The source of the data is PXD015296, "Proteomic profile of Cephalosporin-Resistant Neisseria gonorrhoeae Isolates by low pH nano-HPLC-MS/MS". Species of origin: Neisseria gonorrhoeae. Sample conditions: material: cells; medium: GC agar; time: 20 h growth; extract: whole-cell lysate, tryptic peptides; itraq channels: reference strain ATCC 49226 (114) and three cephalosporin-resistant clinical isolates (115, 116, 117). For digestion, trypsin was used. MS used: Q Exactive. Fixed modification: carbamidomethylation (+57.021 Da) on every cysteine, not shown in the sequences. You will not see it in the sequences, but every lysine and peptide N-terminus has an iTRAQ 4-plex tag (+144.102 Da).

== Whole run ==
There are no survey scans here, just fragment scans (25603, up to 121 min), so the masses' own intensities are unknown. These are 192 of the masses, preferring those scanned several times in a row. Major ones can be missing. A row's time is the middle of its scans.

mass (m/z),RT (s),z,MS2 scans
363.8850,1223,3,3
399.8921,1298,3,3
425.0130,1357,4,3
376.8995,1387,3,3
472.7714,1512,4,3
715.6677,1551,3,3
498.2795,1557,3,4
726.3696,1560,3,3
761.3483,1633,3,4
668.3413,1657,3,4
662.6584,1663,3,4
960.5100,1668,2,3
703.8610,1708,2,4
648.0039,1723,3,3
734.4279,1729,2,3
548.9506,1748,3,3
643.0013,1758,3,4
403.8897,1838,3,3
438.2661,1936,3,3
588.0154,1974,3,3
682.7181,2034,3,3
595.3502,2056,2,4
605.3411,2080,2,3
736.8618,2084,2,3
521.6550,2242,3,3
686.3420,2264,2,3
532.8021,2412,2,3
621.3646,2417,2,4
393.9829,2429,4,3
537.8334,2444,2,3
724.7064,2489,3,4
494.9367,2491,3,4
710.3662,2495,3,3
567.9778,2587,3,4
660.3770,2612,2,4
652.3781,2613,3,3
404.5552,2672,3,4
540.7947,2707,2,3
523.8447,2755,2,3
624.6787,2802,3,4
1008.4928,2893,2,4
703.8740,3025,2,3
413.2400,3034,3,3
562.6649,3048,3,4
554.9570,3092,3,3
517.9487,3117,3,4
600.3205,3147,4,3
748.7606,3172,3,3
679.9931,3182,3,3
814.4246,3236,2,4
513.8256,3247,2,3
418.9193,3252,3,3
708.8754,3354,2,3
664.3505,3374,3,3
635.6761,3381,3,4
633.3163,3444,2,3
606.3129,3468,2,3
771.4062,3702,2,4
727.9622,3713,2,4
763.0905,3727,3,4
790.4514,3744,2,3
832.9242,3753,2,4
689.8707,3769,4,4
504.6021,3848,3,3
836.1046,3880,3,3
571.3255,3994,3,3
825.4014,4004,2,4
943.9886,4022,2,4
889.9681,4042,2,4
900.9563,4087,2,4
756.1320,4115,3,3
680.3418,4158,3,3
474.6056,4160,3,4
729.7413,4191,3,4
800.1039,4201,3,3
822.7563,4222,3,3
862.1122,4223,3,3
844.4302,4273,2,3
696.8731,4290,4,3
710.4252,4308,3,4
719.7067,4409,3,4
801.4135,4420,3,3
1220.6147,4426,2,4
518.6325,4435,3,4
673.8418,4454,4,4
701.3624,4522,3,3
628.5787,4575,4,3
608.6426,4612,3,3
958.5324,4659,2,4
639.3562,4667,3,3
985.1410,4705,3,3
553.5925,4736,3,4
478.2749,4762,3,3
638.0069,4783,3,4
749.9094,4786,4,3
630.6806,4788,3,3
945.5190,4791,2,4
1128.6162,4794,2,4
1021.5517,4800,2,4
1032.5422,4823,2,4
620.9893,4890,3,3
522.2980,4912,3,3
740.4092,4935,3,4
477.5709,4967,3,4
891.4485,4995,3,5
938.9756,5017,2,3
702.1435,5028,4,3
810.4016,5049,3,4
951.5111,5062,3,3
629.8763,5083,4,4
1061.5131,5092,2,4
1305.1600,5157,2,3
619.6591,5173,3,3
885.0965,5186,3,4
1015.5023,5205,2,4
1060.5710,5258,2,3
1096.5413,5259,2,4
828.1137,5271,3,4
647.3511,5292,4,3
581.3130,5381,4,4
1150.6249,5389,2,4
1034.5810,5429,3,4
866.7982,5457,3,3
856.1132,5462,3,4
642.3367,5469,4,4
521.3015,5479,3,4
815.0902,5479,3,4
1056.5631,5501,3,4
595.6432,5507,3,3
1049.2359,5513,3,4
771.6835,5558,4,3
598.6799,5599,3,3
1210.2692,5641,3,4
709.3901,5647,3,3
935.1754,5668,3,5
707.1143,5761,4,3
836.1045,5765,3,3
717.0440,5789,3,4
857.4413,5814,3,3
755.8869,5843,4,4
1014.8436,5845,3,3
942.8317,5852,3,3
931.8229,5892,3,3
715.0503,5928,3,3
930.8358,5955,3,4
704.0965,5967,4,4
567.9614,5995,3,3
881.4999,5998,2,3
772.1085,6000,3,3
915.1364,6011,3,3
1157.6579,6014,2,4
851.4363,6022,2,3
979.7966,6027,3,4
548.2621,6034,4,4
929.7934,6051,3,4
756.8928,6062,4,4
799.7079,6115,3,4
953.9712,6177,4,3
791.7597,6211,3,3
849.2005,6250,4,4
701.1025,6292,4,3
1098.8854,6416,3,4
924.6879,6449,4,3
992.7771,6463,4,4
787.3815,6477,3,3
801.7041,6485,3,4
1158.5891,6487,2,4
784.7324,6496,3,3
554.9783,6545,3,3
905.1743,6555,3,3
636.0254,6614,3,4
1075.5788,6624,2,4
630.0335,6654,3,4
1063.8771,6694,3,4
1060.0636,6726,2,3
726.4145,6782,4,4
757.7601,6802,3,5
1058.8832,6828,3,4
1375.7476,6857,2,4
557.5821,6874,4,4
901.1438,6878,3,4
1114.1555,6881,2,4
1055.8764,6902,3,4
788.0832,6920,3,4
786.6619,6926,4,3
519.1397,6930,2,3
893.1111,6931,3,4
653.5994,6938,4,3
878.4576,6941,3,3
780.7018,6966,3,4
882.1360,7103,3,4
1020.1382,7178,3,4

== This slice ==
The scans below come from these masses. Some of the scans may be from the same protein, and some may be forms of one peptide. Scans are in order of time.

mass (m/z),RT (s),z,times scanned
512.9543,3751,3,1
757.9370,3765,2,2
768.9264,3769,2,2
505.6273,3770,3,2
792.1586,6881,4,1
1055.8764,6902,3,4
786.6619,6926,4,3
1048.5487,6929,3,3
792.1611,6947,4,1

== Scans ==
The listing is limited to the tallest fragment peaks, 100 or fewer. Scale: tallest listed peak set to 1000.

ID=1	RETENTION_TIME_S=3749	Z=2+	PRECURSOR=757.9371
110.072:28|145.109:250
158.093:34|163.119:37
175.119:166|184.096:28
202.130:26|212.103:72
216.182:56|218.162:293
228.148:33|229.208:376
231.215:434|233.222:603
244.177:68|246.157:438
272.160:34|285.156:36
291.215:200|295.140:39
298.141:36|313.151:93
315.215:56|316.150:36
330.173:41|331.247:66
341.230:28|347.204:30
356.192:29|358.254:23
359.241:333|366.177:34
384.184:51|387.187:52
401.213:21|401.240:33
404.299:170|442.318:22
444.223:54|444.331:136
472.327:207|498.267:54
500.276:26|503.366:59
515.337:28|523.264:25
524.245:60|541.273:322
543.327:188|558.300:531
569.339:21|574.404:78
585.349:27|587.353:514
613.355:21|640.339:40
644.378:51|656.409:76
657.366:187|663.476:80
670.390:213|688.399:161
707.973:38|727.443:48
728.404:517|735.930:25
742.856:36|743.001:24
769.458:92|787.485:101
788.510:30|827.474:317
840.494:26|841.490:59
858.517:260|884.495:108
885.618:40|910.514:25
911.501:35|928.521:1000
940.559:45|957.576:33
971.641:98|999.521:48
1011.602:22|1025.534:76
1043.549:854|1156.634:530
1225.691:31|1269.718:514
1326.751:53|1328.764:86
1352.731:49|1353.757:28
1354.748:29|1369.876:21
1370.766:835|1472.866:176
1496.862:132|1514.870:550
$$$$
Annotated peaks: 175.119: y1 +R, 347.204: y3 +TA, 558.300: y5 +PN, 657.366: y6 +V, 728.404: y7 +A, 827.474: y8 +V, 928.521: y9 +T, 1043.549: y10 +D, 1156.634: y11 +L, 246.157: b1 +T, 359.241: b2 +L, 472.327: b3 +L, 587.353: b4 +D, 688.399: b5 +T, 957.576: b8 +VAV, 1269.718: b11 +PNT, 158.093: y1-NH3, 228.148: y2-H2O, 330.173: y3-NH3, 444.223: y4-NH3, 541.273: y5-NH3, 640.339: y6-NH3, 356.192: y7-NH3 2+, 910.514: y9-H2O, 911.501: y9-NH3, 1025.534: y10-H2O, 341.230: b2-H2O, 569.339: b4-H2O, 670.390: b5-H2O, 769.458: b6-H2O, 840.494: b7-H2O, 218.162: a1, 331.247: a2, 444.331: a3, 1514.870: p, 212.103: int(PN), 272.160: int(TVA), 295.140: int(PNT-H2O), 298.141: int(DTV-H2O), 313.151: int(PNT), 316.150: int(DTV), 387.187: int(DTVA), 145.109: tag ion
Leading candidate: TLLDTVAVPNTAR
Assignment confidence: 99%
From: Iron-sulfur cluster carrier protein (minD_1, A0A378W2K4)

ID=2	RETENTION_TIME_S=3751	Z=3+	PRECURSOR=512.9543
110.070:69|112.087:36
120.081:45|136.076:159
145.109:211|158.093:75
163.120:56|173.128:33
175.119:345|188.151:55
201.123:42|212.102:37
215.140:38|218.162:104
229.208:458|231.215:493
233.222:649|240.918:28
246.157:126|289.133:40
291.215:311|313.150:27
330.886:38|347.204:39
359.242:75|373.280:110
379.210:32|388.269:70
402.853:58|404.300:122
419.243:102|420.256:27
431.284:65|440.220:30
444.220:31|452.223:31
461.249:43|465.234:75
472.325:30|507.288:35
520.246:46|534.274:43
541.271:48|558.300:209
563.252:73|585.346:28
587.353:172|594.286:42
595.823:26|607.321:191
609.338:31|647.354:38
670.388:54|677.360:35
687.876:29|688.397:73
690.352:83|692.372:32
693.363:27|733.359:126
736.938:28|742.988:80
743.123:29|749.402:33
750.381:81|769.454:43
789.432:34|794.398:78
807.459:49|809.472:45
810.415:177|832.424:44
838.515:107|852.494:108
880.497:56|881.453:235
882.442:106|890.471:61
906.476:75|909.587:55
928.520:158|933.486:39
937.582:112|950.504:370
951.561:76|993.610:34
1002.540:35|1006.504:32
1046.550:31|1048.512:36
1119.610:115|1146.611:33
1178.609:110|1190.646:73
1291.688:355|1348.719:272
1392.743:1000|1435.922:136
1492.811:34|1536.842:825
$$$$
Annotated peaks: no ion series assigned
Leading candidate: unknown

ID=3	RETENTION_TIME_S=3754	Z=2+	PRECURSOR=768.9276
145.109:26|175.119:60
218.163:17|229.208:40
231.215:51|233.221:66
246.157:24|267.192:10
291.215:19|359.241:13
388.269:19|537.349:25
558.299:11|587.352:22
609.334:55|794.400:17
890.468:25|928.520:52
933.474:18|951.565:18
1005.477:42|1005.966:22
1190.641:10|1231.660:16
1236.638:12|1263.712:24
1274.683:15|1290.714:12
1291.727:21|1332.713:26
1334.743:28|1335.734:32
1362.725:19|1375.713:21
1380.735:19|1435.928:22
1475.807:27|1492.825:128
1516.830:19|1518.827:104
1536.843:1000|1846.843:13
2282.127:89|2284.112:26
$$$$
Annotated peaks: 175.119: y1 +R, 558.299: y5, 928.520: y9, 246.157: b1 +T, 359.241: b2 +L, 609.334: b4 +LD(na), 1190.641: b10, 1362.725: b12 +TA, 1274.683: b11-NH3, 218.163: a1, 1334.743: a12, 1536.843: p, 145.109: tag ion
Leading candidate: TLLDTVAVPNTAR + a sodium ion in place of a proton (+21.982 Da) (site open)
Assignment confidence: 40%
From: Iron-sulfur cluster carrier protein (minD_1, A0A378W2K4), if the peptide is right

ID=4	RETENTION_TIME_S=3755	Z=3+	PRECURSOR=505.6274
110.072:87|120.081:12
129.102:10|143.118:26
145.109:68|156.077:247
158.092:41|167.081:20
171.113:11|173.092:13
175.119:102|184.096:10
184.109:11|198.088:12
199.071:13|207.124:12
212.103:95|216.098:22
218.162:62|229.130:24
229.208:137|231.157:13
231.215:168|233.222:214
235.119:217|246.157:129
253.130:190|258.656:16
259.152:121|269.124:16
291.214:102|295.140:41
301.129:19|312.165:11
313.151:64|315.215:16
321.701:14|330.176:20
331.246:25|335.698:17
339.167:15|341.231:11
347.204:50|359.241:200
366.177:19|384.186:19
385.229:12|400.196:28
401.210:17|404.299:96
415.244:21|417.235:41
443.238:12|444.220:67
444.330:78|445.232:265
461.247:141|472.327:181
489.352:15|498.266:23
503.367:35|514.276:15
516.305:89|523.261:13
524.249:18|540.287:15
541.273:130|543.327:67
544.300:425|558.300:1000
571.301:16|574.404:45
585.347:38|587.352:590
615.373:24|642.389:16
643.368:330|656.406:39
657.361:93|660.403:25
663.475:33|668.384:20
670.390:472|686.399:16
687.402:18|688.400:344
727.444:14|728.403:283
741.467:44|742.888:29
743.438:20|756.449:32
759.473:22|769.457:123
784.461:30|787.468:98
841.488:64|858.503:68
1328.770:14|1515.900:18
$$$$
The same neutral mass as scan 1, in a different charge state and at about the same time. Shared peaks include scan 1's b3, b4, b5, y1, y3, y5, y6 and y7.
Annotated peaks: 175.119: y1 +R, 347.204: y3 +TA, 461.247: y4 +N, 558.300: y5 +P, 657.361: y6 +V, 728.403: y7 +A, 246.157: b1 +T, 359.241: b2 +L, 472.327: b3 +L, 587.352: b4 +D, 688.400: b5 +T, 787.468: b6 +V, 858.503: b7 +A, 158.092: y1-NH3, 229.130: y2-NH3, 330.176: y3-NH3, 443.238: y4-H2O, 444.220: y4-NH3, 540.287: y5-H2O, 541.273: y5-NH3, 341.231: b2-H2O, 670.390: b5-H2O, 769.457: b6-H2O, 218.162: a1, 331.246: a2, 444.330: a3, 660.403: a5, 759.473: a6, 143.118: int(VA-CO), 171.113: int(VA), 173.092: int(TA), 184.109: int(PN-CO), 198.088: int(NT-H2O), 212.103: int(PN), 216.098: int(NT), 295.140: int(PNT-H2O), 313.151: int(PNT), 384.186: int(PNTA), 145.109: tag ion
Leading candidate: TLLDTVAVPNTAR
Assignment confidence: 99%
From: Iron-sulfur cluster carrier protein (minD_1, A0A378W2K4)

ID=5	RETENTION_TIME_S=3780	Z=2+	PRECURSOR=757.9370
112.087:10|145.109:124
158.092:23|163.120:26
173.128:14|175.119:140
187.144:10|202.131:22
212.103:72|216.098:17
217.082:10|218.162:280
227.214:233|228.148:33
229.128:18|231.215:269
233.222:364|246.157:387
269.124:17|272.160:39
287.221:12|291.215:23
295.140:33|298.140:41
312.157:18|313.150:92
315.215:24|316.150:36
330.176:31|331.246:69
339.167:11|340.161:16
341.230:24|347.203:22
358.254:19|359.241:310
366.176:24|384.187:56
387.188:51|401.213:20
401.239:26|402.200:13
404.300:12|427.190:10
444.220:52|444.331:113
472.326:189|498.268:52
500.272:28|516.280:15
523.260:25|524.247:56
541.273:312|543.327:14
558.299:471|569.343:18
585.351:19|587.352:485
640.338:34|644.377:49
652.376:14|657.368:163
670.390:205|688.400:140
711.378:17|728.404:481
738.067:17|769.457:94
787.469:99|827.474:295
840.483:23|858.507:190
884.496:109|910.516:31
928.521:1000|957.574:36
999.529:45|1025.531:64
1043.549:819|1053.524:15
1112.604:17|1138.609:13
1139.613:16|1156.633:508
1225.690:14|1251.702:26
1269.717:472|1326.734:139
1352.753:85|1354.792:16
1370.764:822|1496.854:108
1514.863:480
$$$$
Same precursor as scan 1. The peaks in common include that scan's y3, y5, y6, y7, y8, y9, y10 and y11.
Annotated peaks: 175.119: y1 +R, 347.203: y3 +TA, 558.299: y5 +PN, 657.368: y6 +V, 728.404: y7 +A, 827.474: y8 +V, 928.521: y9 +T, 1043.549: y10 +D, 1156.633: y11 +L, 246.157: b1 +T, 359.241: b2 +L, 472.326: b3 +L, 587.352: b4 +D, 688.400: b5 +T, 787.469: b6 +V, 858.507: b7 +A, 957.574: b8 +V, 1269.717: b11 +PNT, 158.092: y1-NH3, 229.128: y2-NH3, 330.176: y3-NH3, 444.220: y4-NH3, 541.273: y5-NH3, 640.338: y6-NH3, 711.378: y7-NH3, 910.516: y9-H2O, 1025.531: y10-H2O, 1139.613: y11-NH3, 341.230: b2-H2O, 569.343: b4-H2O, 670.390: b5-H2O, 769.457: b6-H2O, 1251.702: b11-H2O, 218.162: a1, 331.246: a2, 444.331: a3, 1514.863: p, 212.103: int(PN), 216.098: int(NT), 217.082: int(DT), 272.160: int(TVA), 295.140: int(PNT-H2O), 298.140: int(DTV-H2O), 313.150: int(PNT), 316.150: int(DTV), 384.187: int(PNTA), 387.188: int(DTVA), 112.087: Imm-R-NH3, 145.109: tag ion
Leading candidate: TLLDTVAVPNTAR
Assignment confidence: 99%
From: Iron-sulfur cluster carrier protein (minD_1, A0A378W2K4)

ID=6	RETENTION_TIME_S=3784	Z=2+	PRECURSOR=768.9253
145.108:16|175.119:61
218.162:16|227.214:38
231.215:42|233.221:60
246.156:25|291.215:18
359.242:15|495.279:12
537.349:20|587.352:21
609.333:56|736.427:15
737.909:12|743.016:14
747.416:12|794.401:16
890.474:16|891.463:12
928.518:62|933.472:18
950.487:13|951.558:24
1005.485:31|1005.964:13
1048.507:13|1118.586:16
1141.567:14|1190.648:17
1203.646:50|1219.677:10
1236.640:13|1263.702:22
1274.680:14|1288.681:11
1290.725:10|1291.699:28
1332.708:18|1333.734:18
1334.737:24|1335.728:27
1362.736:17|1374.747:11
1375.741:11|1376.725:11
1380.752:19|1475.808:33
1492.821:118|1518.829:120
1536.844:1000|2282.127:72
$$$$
Annotated peaks: 175.119: y1 +R, 928.518: y9, 246.156: b1 +T, 359.242: b2 +L, 609.333: b4 +LD(na), 1190.648: b10, 1291.699: b11 +T, 1362.736: b12 +A, 1048.507: y10-NH3, 1274.680: b11-NH3, 218.162: a1, 1263.702: a11, 1334.737: a12, 1536.844: p, 145.108: tag ion
Leading candidate: TLLDTVAVPNTAR + a sodium ion in place of a proton (+21.982 Da) (site open)
Assignment confidence: 40%
From: Iron-sulfur cluster carrier protein (minD_1, A0A378W2K4), if the peptide is right

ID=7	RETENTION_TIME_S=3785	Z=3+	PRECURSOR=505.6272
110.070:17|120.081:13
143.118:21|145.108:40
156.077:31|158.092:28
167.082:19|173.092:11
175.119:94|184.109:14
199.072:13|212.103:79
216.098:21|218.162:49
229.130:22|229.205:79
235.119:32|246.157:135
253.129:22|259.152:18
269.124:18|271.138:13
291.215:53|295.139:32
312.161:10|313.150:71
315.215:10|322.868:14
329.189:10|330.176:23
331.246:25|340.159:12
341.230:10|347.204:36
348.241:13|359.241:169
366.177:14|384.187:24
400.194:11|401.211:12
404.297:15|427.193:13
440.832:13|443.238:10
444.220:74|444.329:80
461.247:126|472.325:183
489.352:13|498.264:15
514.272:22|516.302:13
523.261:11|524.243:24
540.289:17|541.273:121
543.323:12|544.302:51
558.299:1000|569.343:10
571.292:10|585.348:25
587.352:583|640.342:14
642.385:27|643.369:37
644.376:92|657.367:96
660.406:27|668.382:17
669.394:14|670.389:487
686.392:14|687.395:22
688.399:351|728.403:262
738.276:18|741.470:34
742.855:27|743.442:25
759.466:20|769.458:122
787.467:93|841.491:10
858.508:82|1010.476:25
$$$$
The same neutral mass as scan 1, in a different charge state. Recurring here: that scan's b3, b4, b5, y1, y3, y5, y6 and y7.
Annotated peaks: 175.119: y1 +R, 347.204: y3 +TA, 461.247: y4 +N, 558.299: y5 +P, 657.367: y6 +V, 329.189: y6 2+, 728.403: y7 +A, 246.157: b1 +T, 359.241: b2 +L, 472.325: b3 +L, 587.352: b4 +D, 688.399: b5 +T, 787.467: b6 +V, 858.508: b7 +A, 158.092: y1-NH3, 229.130: y2-NH3, 330.176: y3-NH3, 443.238: y4-H2O, 444.220: y4-NH3, 540.289: y5-H2O, 541.273: y5-NH3, 271.138: y5-NH3 2+, 640.342: y6-NH3, 341.230: b2-H2O, 569.343: b4-H2O, 670.389: b5-H2O, 769.458: b6-H2O, 218.162: a1, 331.246: a2, 444.329: a3, 660.406: a5, 173.092: int(TA), 184.109: int(PN-CO), 212.103: int(PN), 216.098: int(NT), 295.139: int(PNT-H2O), 313.150: int(PNT), 384.187: int(PNTA), 145.108: tag ion
Leading candidate: TLLDTVAVPNTAR
Assignment confidence: 99%
From: Iron-sulfur cluster carrier protein (minD_1, A0A378W2K4)

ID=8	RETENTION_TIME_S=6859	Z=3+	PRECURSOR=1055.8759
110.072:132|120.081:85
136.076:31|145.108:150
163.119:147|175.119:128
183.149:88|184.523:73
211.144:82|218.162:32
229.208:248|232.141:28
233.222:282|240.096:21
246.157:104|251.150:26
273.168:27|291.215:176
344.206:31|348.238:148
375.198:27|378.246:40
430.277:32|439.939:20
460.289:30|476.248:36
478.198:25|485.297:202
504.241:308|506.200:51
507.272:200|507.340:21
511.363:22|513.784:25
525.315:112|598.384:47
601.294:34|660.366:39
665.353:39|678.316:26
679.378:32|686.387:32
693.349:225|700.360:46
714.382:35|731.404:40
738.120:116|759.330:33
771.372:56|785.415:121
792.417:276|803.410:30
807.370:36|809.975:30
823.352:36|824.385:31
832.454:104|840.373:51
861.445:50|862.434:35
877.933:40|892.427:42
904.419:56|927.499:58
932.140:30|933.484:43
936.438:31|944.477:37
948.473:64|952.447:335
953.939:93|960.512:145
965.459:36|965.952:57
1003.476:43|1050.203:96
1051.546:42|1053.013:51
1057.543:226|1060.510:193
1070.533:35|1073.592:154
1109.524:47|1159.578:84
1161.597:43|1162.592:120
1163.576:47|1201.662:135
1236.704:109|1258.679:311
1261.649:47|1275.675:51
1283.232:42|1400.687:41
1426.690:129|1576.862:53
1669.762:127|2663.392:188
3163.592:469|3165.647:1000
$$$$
Annotated peaks: 291.215: y1 +K, 348.238: y2 +G, 485.297: y3 +H, 598.384: y4 +L, 927.499: y7 +EEA, 513.784: y8 2+ +V, 1236.704: y10 +PL, 1053.013: y18 2+, 246.157: b1 +T, 375.198: b2 +E, 504.241: b3 +E, 601.294: b4 +P, 714.382: b5 +I, 785.415: b6 +A, 948.473: b7 +Y, 1669.762: b14, 965.459: b16 2+ +IF, 1070.533: b18 2+ +PL, 1400.687: b24-H2O 2+, 218.162: a1, 476.248: a3, 686.387: a5, 1050.203: p-NH3 3+, 110.072: Imm-H, 120.081: Imm-F, 136.076: Imm-Y, 145.108: tag ion
Leading candidate: TEEPIAYLHGGYDGIFPLVEEALHGK with a sodium ion in place of a proton (+21.982 Da); the site is not settled
Assignment confidence: 90%
From: peptidylprolyl isomerase (slyD, A0A1D3F6H5)
Likely interfering peptide: QAYWVCPLIEESETLQLQTAAETLAR (3+, m/z 1055.54): 175.119: y1, 344.206: b2, 460.289: y4, 660.366: y6, 693.349: b4, 731.404: y7, 792.417: b5, 832.454: y8, 952.447: b6, 960.512: y9, 1073.592: y10

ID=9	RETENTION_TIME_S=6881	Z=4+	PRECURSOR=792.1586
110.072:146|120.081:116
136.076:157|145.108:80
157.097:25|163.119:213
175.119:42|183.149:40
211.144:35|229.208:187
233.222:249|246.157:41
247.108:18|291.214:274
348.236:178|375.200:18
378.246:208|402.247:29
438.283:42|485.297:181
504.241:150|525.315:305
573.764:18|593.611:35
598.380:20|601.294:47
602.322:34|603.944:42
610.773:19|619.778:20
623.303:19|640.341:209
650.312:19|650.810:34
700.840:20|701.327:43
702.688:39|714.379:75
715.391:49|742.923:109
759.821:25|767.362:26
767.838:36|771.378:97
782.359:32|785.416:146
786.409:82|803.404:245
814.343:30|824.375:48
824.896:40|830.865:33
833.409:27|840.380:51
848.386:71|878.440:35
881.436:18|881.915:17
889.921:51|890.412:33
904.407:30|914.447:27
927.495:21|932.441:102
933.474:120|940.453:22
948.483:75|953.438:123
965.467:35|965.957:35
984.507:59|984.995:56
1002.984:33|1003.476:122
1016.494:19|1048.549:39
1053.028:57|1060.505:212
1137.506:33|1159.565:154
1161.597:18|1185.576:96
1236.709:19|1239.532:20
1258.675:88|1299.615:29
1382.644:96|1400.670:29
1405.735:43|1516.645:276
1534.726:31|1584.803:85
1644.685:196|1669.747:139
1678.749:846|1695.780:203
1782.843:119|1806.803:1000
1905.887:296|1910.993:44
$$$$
The same neutral mass as scan 8, at another charge and at about the same time. Shared peaks include scan 8's b16 2+, y1, y2, y3, y4, y7, y10 and y18 2+.
Annotated peaks: 291.214: y1 +K, 348.236: y2 +G, 485.297: y3 +H, 598.380: y4 +L, 927.495: y7 +EEA, 1236.709: y10 +PLV, 1910.993: y16, 984.507: y17 2+ +G, 1053.028: y18 2+ +H, 246.157: b1 +T, 375.200: b2 +E, 504.241: b3 +E, 601.294: b4 +P, 714.379: b5 +I, 785.416: b6 +A, 948.483: b7 +Y, 1669.747: b14, 1782.843: b15 +I, 965.467: b16 2+ +F, 1400.670: b24-H2O 2+, 110.072: Imm-H, 120.081: Imm-F, 136.076: Imm-Y, 145.108: tag ion
Leading candidate: TEEPIAYLHGGYDGIFPLVEEALHGK, carrying a sodium ion in place of a proton (+21.982 Da) at an undetermined site
Assignment confidence: 90%
From: peptidylprolyl isomerase (slyD, A0A1D3F6H5)

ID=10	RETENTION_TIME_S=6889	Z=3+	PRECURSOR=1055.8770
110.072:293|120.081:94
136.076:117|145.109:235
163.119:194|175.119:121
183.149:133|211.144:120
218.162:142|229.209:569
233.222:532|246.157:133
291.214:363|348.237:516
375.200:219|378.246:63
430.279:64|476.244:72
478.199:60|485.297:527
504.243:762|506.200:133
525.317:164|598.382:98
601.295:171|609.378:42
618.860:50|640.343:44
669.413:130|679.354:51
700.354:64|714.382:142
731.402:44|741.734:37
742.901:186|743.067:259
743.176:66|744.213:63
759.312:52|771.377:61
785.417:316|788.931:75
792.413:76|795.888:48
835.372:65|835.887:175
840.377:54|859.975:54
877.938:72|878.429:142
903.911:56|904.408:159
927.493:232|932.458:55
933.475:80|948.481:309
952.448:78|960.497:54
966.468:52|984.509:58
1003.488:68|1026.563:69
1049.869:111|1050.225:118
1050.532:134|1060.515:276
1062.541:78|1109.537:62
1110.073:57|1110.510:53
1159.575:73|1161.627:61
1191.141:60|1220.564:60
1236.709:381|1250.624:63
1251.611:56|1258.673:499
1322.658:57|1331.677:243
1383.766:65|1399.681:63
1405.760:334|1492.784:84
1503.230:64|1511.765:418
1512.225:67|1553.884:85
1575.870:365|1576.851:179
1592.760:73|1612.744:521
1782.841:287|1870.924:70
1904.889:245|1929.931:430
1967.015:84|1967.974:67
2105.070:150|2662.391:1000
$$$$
Same precursor as scan 8. Recurring here: scan 8's b6, b7, y1, y2, y3, y4, y7 and y10.
Annotated peaks: 291.214: y1 +K, 348.237: y2 +G, 485.297: y3 +H, 598.382: y4 +L, 669.413: y5 +A, 927.493: y7 +EE, 1026.563: y8 +V, 1236.709: y10 +PL, 618.860: y10 2+, 1383.766: y11 +F, 1553.884: y13 +GI, 1967.974: y17, 984.509: y17 2+, 2105.070: y18 +H, 2662.391: y23, 1331.677: y23 2+, 246.157: b1 +T, 375.200: b2 +E, 504.243: b3 +E, 601.295: b4 +P, 714.382: b5 +I, 785.417: b6 +A, 948.481: b7 +Y, 1612.744: b13, 835.372: b14 2+ +G, 1782.841: b15 +I, 1929.931: b16 +F, 218.162: a1, 476.244: a3, 1049.869: p-H2O 3+, 183.149: int(PI-CO), 211.144: int(PI), 110.072: Imm-H, 120.081: Imm-F, 136.076: Imm-Y, 145.109: tag ion
Leading candidate: TEEPIAYLHGGYDGIFPLVEEALHGK with a sodium ion in place of a proton (+21.982 Da) (unlocalised)
Assignment confidence: 90%
From: peptidylprolyl isomerase (slyD, A0A1D3F6H5)

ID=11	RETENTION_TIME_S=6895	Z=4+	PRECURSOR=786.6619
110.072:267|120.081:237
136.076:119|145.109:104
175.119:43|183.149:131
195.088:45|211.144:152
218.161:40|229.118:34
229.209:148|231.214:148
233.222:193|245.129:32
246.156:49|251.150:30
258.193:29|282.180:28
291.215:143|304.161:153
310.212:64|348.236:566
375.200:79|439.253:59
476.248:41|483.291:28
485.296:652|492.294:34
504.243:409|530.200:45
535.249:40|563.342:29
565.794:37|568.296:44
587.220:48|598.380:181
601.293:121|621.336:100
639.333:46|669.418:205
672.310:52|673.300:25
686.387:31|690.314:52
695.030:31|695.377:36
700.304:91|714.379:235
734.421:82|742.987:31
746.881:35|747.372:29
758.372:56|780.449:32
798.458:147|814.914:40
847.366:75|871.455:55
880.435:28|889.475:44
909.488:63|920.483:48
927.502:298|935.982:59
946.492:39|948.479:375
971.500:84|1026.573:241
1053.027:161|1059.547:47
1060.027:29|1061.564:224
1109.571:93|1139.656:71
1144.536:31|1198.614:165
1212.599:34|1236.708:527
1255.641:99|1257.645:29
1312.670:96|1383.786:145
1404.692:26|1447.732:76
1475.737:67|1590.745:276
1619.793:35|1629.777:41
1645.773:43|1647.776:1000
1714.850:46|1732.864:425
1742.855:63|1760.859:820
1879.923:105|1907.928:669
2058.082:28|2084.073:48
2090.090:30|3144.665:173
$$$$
Compared with scan 9, the neutral mass is about 21.99 Da lighter. Shared peaks include scan 9's b5, b7, y1, y2, y3, y4, y7 and y10. Shifted by that mass: that scan's b14 to 1647.776, b15 to 1760.859.
Annotated peaks: 291.215: y1 +K, 348.236: y2 +G, 485.296: y3 +H, 598.380: y4 +L, 669.418: y5 +A, 798.458: y6 +E, 927.502: y7 +E, 1026.573: y8 +V, 1139.656: y9 +L, 1236.708: y10 +P, 1383.786: y11 +F, 695.030: y18 3+, 246.156: b1 +T, 375.200: b2 +E, 504.243: b3 +E, 601.293: b4 +P, 714.379: b5 +I, 948.479: b7 +AY, 1061.564: b8 +L, 1198.614: b9 +H, 1255.641: b10 +G, 1312.670: b11 +G, 1475.737: b12 +Y, 1590.745: b13 +D, 1647.776: b14 +G, 1760.859: b15 +I, 1907.928: b16 +F, 780.449: y6-H2O, 909.488: y7-H2O, 1629.777: b14-H2O, 1742.855: b15-H2O, 218.161: a1, 476.248: a3, 686.387: a5, 920.483: a7, 1447.732: a12, 1619.793: a14, 1732.864: a15, 183.149: int(PI-CO), 195.088: int(HG), 211.144: int(PI), 229.118: int(VE), 245.129: int(FP), 251.150: int(LH), 282.180: int(PIA), 310.212: int(PLV), 439.253: int(PLVE), 568.296: int(PLVEE), 639.333: int(PLVEEA), 110.072: Imm-H, 120.081: Imm-F, 136.076: Imm-Y, 145.109: tag ion
Leading candidate: TEEPIAYLHGGYDGIFPLVEEALHGK
Assignment confidence: 99%
From: peptidylprolyl isomerase (slyD, A0A1D3F6H5)

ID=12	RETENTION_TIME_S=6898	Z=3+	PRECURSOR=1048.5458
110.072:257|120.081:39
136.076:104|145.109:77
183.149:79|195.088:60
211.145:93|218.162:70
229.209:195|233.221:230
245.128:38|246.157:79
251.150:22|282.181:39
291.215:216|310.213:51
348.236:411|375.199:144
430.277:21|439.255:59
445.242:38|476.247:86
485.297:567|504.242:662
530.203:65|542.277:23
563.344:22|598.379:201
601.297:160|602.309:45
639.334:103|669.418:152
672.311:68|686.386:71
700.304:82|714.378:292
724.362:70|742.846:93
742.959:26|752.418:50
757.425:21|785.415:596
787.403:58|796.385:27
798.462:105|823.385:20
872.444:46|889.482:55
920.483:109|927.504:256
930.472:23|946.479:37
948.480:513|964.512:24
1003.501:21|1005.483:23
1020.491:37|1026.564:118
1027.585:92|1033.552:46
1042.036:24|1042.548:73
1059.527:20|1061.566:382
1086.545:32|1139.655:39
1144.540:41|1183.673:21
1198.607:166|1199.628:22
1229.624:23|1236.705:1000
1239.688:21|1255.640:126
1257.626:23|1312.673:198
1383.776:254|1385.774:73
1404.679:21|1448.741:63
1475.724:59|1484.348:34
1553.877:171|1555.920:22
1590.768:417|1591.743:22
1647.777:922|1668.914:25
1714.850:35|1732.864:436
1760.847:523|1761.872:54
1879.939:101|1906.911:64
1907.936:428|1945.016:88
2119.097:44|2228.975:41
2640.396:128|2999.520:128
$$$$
Same neutral mass as scan 11, at another charge and at about the same time. The peaks in common include scan 11's y4, y5, y6, y7, y8, y9, y10 and y11.
Annotated peaks: 291.215: y1 +K, 348.236: y2 +G, 485.297: y3 +H, 598.379: y4 +L, 669.418: y5 +A, 798.462: y6 +E, 927.504: y7 +E, 1026.564: y8 +V, 1139.655: y9 +L, 1236.705: y10 +P, 1383.776: y11 +F, 1553.877: y13 +GI, 1668.914: y14 +D, 1042.036: y18 2+, 2640.396: y23, 246.157: b1 +T, 375.199: b2 +E, 504.242: b3 +E, 601.297: b4 +P, 714.378: b5 +I, 785.415: b6 +A, 948.480: b7 +Y, 1061.566: b8 +L, 1198.607: b9 +H, 1255.640: b10 +G, 1312.673: b11 +G, 1475.724: b12 +Y, 1590.768: b13 +D, 1647.777: b14 +G, 1760.847: b15 +I, 1907.936: b16 +F, 1059.527: b18 2+ +PL, 964.512: y17-H2O 2+, 930.472: b7-H2O, 218.162: a1, 476.247: a3, 686.386: a5, 757.425: a6, 920.483: a7, 1732.864: a15, 1879.939: a16, 1042.548: p-H2O 3+, 183.149: int(PI-CO), 195.088: int(HG), 211.145: int(PI), 245.128: int(FP), 251.150: int(LH), 282.181: int(PIA), 310.213: int(PLV), 439.255: int(PLVE), 445.242: int(PIAY), 639.334: int(PLVEEA), 110.072: Imm-H, 120.081: Imm-F, 136.076: Imm-Y, 145.109: tag ion
Leading candidate: TEEPIAYLHGGYDGIFPLVEEALHGK
Assignment confidence: 99%
From: peptidylprolyl isomerase (slyD, A0A1D3F6H5)

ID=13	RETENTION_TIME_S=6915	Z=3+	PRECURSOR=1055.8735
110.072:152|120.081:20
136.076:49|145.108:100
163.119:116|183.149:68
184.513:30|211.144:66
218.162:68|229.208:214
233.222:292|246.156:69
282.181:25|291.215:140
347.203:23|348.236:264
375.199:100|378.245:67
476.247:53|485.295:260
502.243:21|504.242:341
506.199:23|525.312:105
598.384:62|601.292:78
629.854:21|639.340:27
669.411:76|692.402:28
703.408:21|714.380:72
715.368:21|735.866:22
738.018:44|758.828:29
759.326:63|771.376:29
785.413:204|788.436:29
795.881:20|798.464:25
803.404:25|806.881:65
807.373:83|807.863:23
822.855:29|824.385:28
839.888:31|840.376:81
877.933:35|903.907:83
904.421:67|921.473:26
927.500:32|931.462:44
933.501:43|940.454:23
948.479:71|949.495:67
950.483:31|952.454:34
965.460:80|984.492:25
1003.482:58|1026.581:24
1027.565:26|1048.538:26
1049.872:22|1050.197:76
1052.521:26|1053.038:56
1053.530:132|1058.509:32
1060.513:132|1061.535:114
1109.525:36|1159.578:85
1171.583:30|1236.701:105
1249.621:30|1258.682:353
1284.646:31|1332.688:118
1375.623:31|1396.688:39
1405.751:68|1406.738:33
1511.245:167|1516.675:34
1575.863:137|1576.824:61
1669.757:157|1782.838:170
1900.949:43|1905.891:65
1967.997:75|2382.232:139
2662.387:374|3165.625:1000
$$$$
Same neutral mass as scan 9, at another charge. A modification may sit on another residue here, which would move the fragments between the two sites. Shared peaks include scan 9's b6, b7, y1, y2, y3, y4, y17 2+ and y18 2+.
Annotated peaks: 291.215: y1 +K, 348.236: y2 +G, 485.295: y3 +H, 598.384: y4 +L, 669.411: y5 +A, 798.464: y6 +E, 949.495: y7 +E(na), 1048.538: y8 +V, 1258.682: y10 +PL, 629.854: y10 2+, 1405.751: y11 +F, 1575.863: y13 +GI, 788.436: y13 2+, 1967.997: y17, 984.492: y17 2+, 1053.038: y18 2+ +H, 2662.387: y23, 246.156: b1 +T, 375.199: b2 +E, 504.242: b3 +E, 601.292: b4 +P, 714.380: b5 +I, 785.413: b6 +A, 948.479: b7 +Y, 795.881: b13 2+, 824.385: b14 2+ +G, 1284.646: b22 2+, 931.462: y7-H2O, 218.162: a1, 347.203: a2, 476.247: a3, 1049.872: p-H2O 3+, 1050.197: p-NH3 3+, 3165.625: p, 183.149: int(PI-CO), 211.144: int(PI), 282.181: int(PIA), 110.072: Imm-H, 120.081: Imm-F, 136.076: Imm-Y, 145.108: tag ion
Leading candidate: TEEPIAYLHGGYDGIFPLVEEALHGK with a sodium ion in place of a proton (+21.982 Da) (unlocalised)
Assignment confidence: 90%
From: peptidylprolyl isomerase (slyD, A0A1D3F6H5)

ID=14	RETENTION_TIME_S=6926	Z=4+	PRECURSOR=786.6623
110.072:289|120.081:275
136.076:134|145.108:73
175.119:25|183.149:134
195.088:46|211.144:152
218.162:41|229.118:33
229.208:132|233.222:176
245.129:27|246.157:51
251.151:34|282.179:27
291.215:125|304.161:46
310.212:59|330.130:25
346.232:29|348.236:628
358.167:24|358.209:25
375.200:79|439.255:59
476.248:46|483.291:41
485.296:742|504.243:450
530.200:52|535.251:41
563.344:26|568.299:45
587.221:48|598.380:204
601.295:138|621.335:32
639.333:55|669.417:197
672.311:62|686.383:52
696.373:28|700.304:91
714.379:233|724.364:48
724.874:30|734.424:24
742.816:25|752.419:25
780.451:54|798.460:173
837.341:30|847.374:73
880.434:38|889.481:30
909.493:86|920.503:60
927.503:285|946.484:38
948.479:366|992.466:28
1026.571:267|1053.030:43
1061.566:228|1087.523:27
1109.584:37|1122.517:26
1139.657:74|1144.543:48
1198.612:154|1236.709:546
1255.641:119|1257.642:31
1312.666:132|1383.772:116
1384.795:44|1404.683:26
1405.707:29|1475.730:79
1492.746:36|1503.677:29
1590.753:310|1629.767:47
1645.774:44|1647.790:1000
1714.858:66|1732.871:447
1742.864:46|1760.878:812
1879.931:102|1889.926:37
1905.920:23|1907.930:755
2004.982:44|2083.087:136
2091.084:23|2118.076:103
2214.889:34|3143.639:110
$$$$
The same precursor as scan 11. Shared peaks include that scan's y4, y5, y6, y7, y8, y9, y10 and y11.
Annotated peaks: 291.215: y1 +K, 348.236: y2 +G, 485.296: y3 +H, 598.380: y4 +L, 669.417: y5 +A, 798.460: y6 +E, 927.503: y7 +E, 1026.571: y8 +V, 1139.657: y9 +L, 1236.709: y10 +P, 1383.772: y11 +F, 2083.087: y18, 246.157: b1 +T, 375.200: b2 +E, 504.243: b3 +E, 601.295: b4 +P, 714.379: b5 +I, 948.479: b7 +AY, 1061.566: b8 +L, 1255.641: b10 +HG, 1312.666: b11 +G, 1475.730: b12 +Y, 1590.753: b13 +D, 1647.790: b14 +G, 1907.930: b16 +IF, 2004.982: b17 +P, 2118.076: b18 +L, 780.451: y6-H2O, 909.493: y7-H2O, 696.373: b5-H2O, 1629.767: b14-H2O, 1742.864: b15-H2O, 1889.926: b16-H2O, 218.162: a1, 476.248: a3, 686.383: a5, 1879.931: a16, 3143.639: p, 183.149: int(PI-CO), 195.088: int(HG), 211.144: int(PI), 229.118: int(VE), 245.129: int(FP), 251.151: int(LH), 282.179: int(PIA), 310.212: int(PLV), 330.130: int(EEA), 439.255: int(PLVE), 568.299: int(PLVEE), 639.333: int(PLVEEA), 110.072: Imm-H, 120.081: Imm-F, 136.076: Imm-Y, 145.108: tag ion
Leading candidate: TEEPIAYLHGGYDGIFPLVEEALHGK
Assignment confidence: 99%
From: peptidylprolyl isomerase (slyD, A0A1D3F6H5)

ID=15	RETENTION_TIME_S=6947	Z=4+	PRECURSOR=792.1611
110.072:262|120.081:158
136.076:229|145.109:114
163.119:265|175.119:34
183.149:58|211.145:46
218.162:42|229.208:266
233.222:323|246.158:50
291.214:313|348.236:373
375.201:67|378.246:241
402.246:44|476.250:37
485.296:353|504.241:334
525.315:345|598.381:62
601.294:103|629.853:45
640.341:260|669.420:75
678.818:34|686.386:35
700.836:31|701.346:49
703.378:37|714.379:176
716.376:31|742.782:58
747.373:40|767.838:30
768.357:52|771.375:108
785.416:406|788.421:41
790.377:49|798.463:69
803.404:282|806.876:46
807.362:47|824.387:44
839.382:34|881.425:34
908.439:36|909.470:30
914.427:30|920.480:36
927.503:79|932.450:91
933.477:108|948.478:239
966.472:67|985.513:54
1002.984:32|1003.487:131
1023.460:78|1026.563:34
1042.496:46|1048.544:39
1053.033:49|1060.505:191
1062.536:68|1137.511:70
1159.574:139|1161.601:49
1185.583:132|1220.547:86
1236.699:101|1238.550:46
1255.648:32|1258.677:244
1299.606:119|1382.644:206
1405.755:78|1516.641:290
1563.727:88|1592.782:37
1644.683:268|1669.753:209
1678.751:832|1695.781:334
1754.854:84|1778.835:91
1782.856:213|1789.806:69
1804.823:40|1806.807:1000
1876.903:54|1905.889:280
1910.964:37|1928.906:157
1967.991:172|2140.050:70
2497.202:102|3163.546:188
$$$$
Same neutral mass and time as scan 13, whose y6, y8, y10, y10 2+, y11, y13 2+, y17 and y18 2+ are here too. So this is probably the same peptide, although on its own this scan gives no match.
Annotated peaks: no ion series assigned
Leading candidate: unknown

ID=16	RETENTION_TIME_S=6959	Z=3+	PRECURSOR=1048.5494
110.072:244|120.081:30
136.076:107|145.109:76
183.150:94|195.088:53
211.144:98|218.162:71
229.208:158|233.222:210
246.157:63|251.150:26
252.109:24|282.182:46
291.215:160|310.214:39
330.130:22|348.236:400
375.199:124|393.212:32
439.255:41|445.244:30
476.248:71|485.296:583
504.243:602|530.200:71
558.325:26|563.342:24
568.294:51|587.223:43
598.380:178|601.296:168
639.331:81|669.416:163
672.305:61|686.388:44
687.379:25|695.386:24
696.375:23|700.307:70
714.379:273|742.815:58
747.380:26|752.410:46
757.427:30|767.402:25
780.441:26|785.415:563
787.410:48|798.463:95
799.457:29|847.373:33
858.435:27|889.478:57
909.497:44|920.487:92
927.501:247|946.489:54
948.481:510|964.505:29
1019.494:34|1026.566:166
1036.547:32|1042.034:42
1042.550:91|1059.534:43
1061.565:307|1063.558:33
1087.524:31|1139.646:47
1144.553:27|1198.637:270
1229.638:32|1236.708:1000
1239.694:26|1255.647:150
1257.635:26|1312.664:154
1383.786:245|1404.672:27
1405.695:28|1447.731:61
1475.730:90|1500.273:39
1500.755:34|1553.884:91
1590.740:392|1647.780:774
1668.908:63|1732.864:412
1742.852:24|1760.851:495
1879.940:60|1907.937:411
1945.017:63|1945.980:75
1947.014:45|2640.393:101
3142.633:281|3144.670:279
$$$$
The same neutral mass as scan 14, in a different charge state. Shared peaks include that scan's y4, y5, y6, y7, y8, y9, y10 and y11.
Annotated peaks: 291.215: y1 +K, 348.236: y2 +G, 485.296: y3 +H, 598.380: y4 +L, 669.416: y5 +A, 798.463: y6 +E, 927.501: y7 +E, 1026.566: y8 +V, 1139.646: y9 +L, 1236.708: y10 +P, 1383.786: y11 +F, 1553.884: y13 +GI, 1668.908: y14 +D, 1042.034: y18 2+, 2640.393: y23, 246.157: b1 +T, 375.199: b2 +E, 504.243: b3 +E, 601.296: b4 +P, 714.379: b5 +I, 785.415: b6 +A, 948.481: b7 +Y, 1061.565: b8 +L, 1255.647: b10 +HG, 1312.664: b11 +G, 1475.730: b12 +Y, 1590.740: b13 +D, 1647.780: b14 +G, 1760.851: b15 +I, 1907.937: b16 +F, 1059.534: b18 2+ +PL, 780.441: y6-H2O, 909.497: y7-H2O, 964.505: y17-H2O 2+, 696.375: b5-H2O, 767.402: b6-H2O, 1742.852: b15-H2O, 218.162: a1, 476.248: a3, 686.388: a5, 920.487: a7, 1447.731: a12, 1732.864: a15, 1879.940: a16, 1042.550: p-H2O 3+, 183.150: int(PI-CO), 195.088: int(HG), 211.144: int(PI), 251.150: int(LH), 252.109: int(HGG), 282.182: int(PIA), 310.214: int(PLV), 330.130: int(EEA), 439.255: int(PLVE), 445.244: int(PIAY), 558.325: int(PIAYL), 568.294: int(PLVEE), 639.331: int(PLVEEA), 695.386: int(PIAYLH), 110.072: Imm-H, 120.081: Imm-F, 136.076: Imm-Y, 145.109: tag ion
Leading candidate: TEEPIAYLHGGYDGIFPLVEEALHGK
Assignment confidence: 99%
From: peptidylprolyl isomerase (slyD, A0A1D3F6H5)

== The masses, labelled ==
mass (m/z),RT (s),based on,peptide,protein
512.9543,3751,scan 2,not assigned,-
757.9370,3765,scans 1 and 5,TLLDTVAVPNTAR,Iron-sulfur cluster carrier protein (A0A378W2K4)
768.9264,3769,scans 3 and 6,"TLLDTVAVPNTAR, carrying a sodium ion in place of a proton (+21.982 Da) at an undetermined site (only a guess)","Iron-sulfur cluster carrier protein (A0A378W2K4), if the peptide is right"
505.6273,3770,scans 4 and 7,TLLDTVAVPNTAR,Iron-sulfur cluster carrier protein (A0A378W2K4)
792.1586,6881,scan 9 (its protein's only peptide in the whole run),TEEPIAYLHGGYDGIFPLVEEALHGK + a sodium ion in place of a proton (+21.982 Da) (site open),slyD (rests on one peptide)
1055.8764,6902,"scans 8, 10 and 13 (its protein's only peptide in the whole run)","TEEPIAYLHGGYDGIFPLVEEALHGK and a sodium ion in place of a proton (+21.982 Da), position not fixed by the fragments",slyD (rests on one peptide)
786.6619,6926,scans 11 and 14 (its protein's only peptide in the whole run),TEEPIAYLHGGYDGIFPLVEEALHGK,slyD (rests on one peptide)
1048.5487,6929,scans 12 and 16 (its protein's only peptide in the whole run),TEEPIAYLHGGYDGIFPLVEEALHGK,slyD (rests on one peptide)
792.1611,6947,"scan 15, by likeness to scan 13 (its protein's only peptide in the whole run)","TEEPIAYLHGGYDGIFPLVEEALHGK plus a sodium ion in place of a proton (+21.982 Da), site not determined",slyD (rests on one peptide)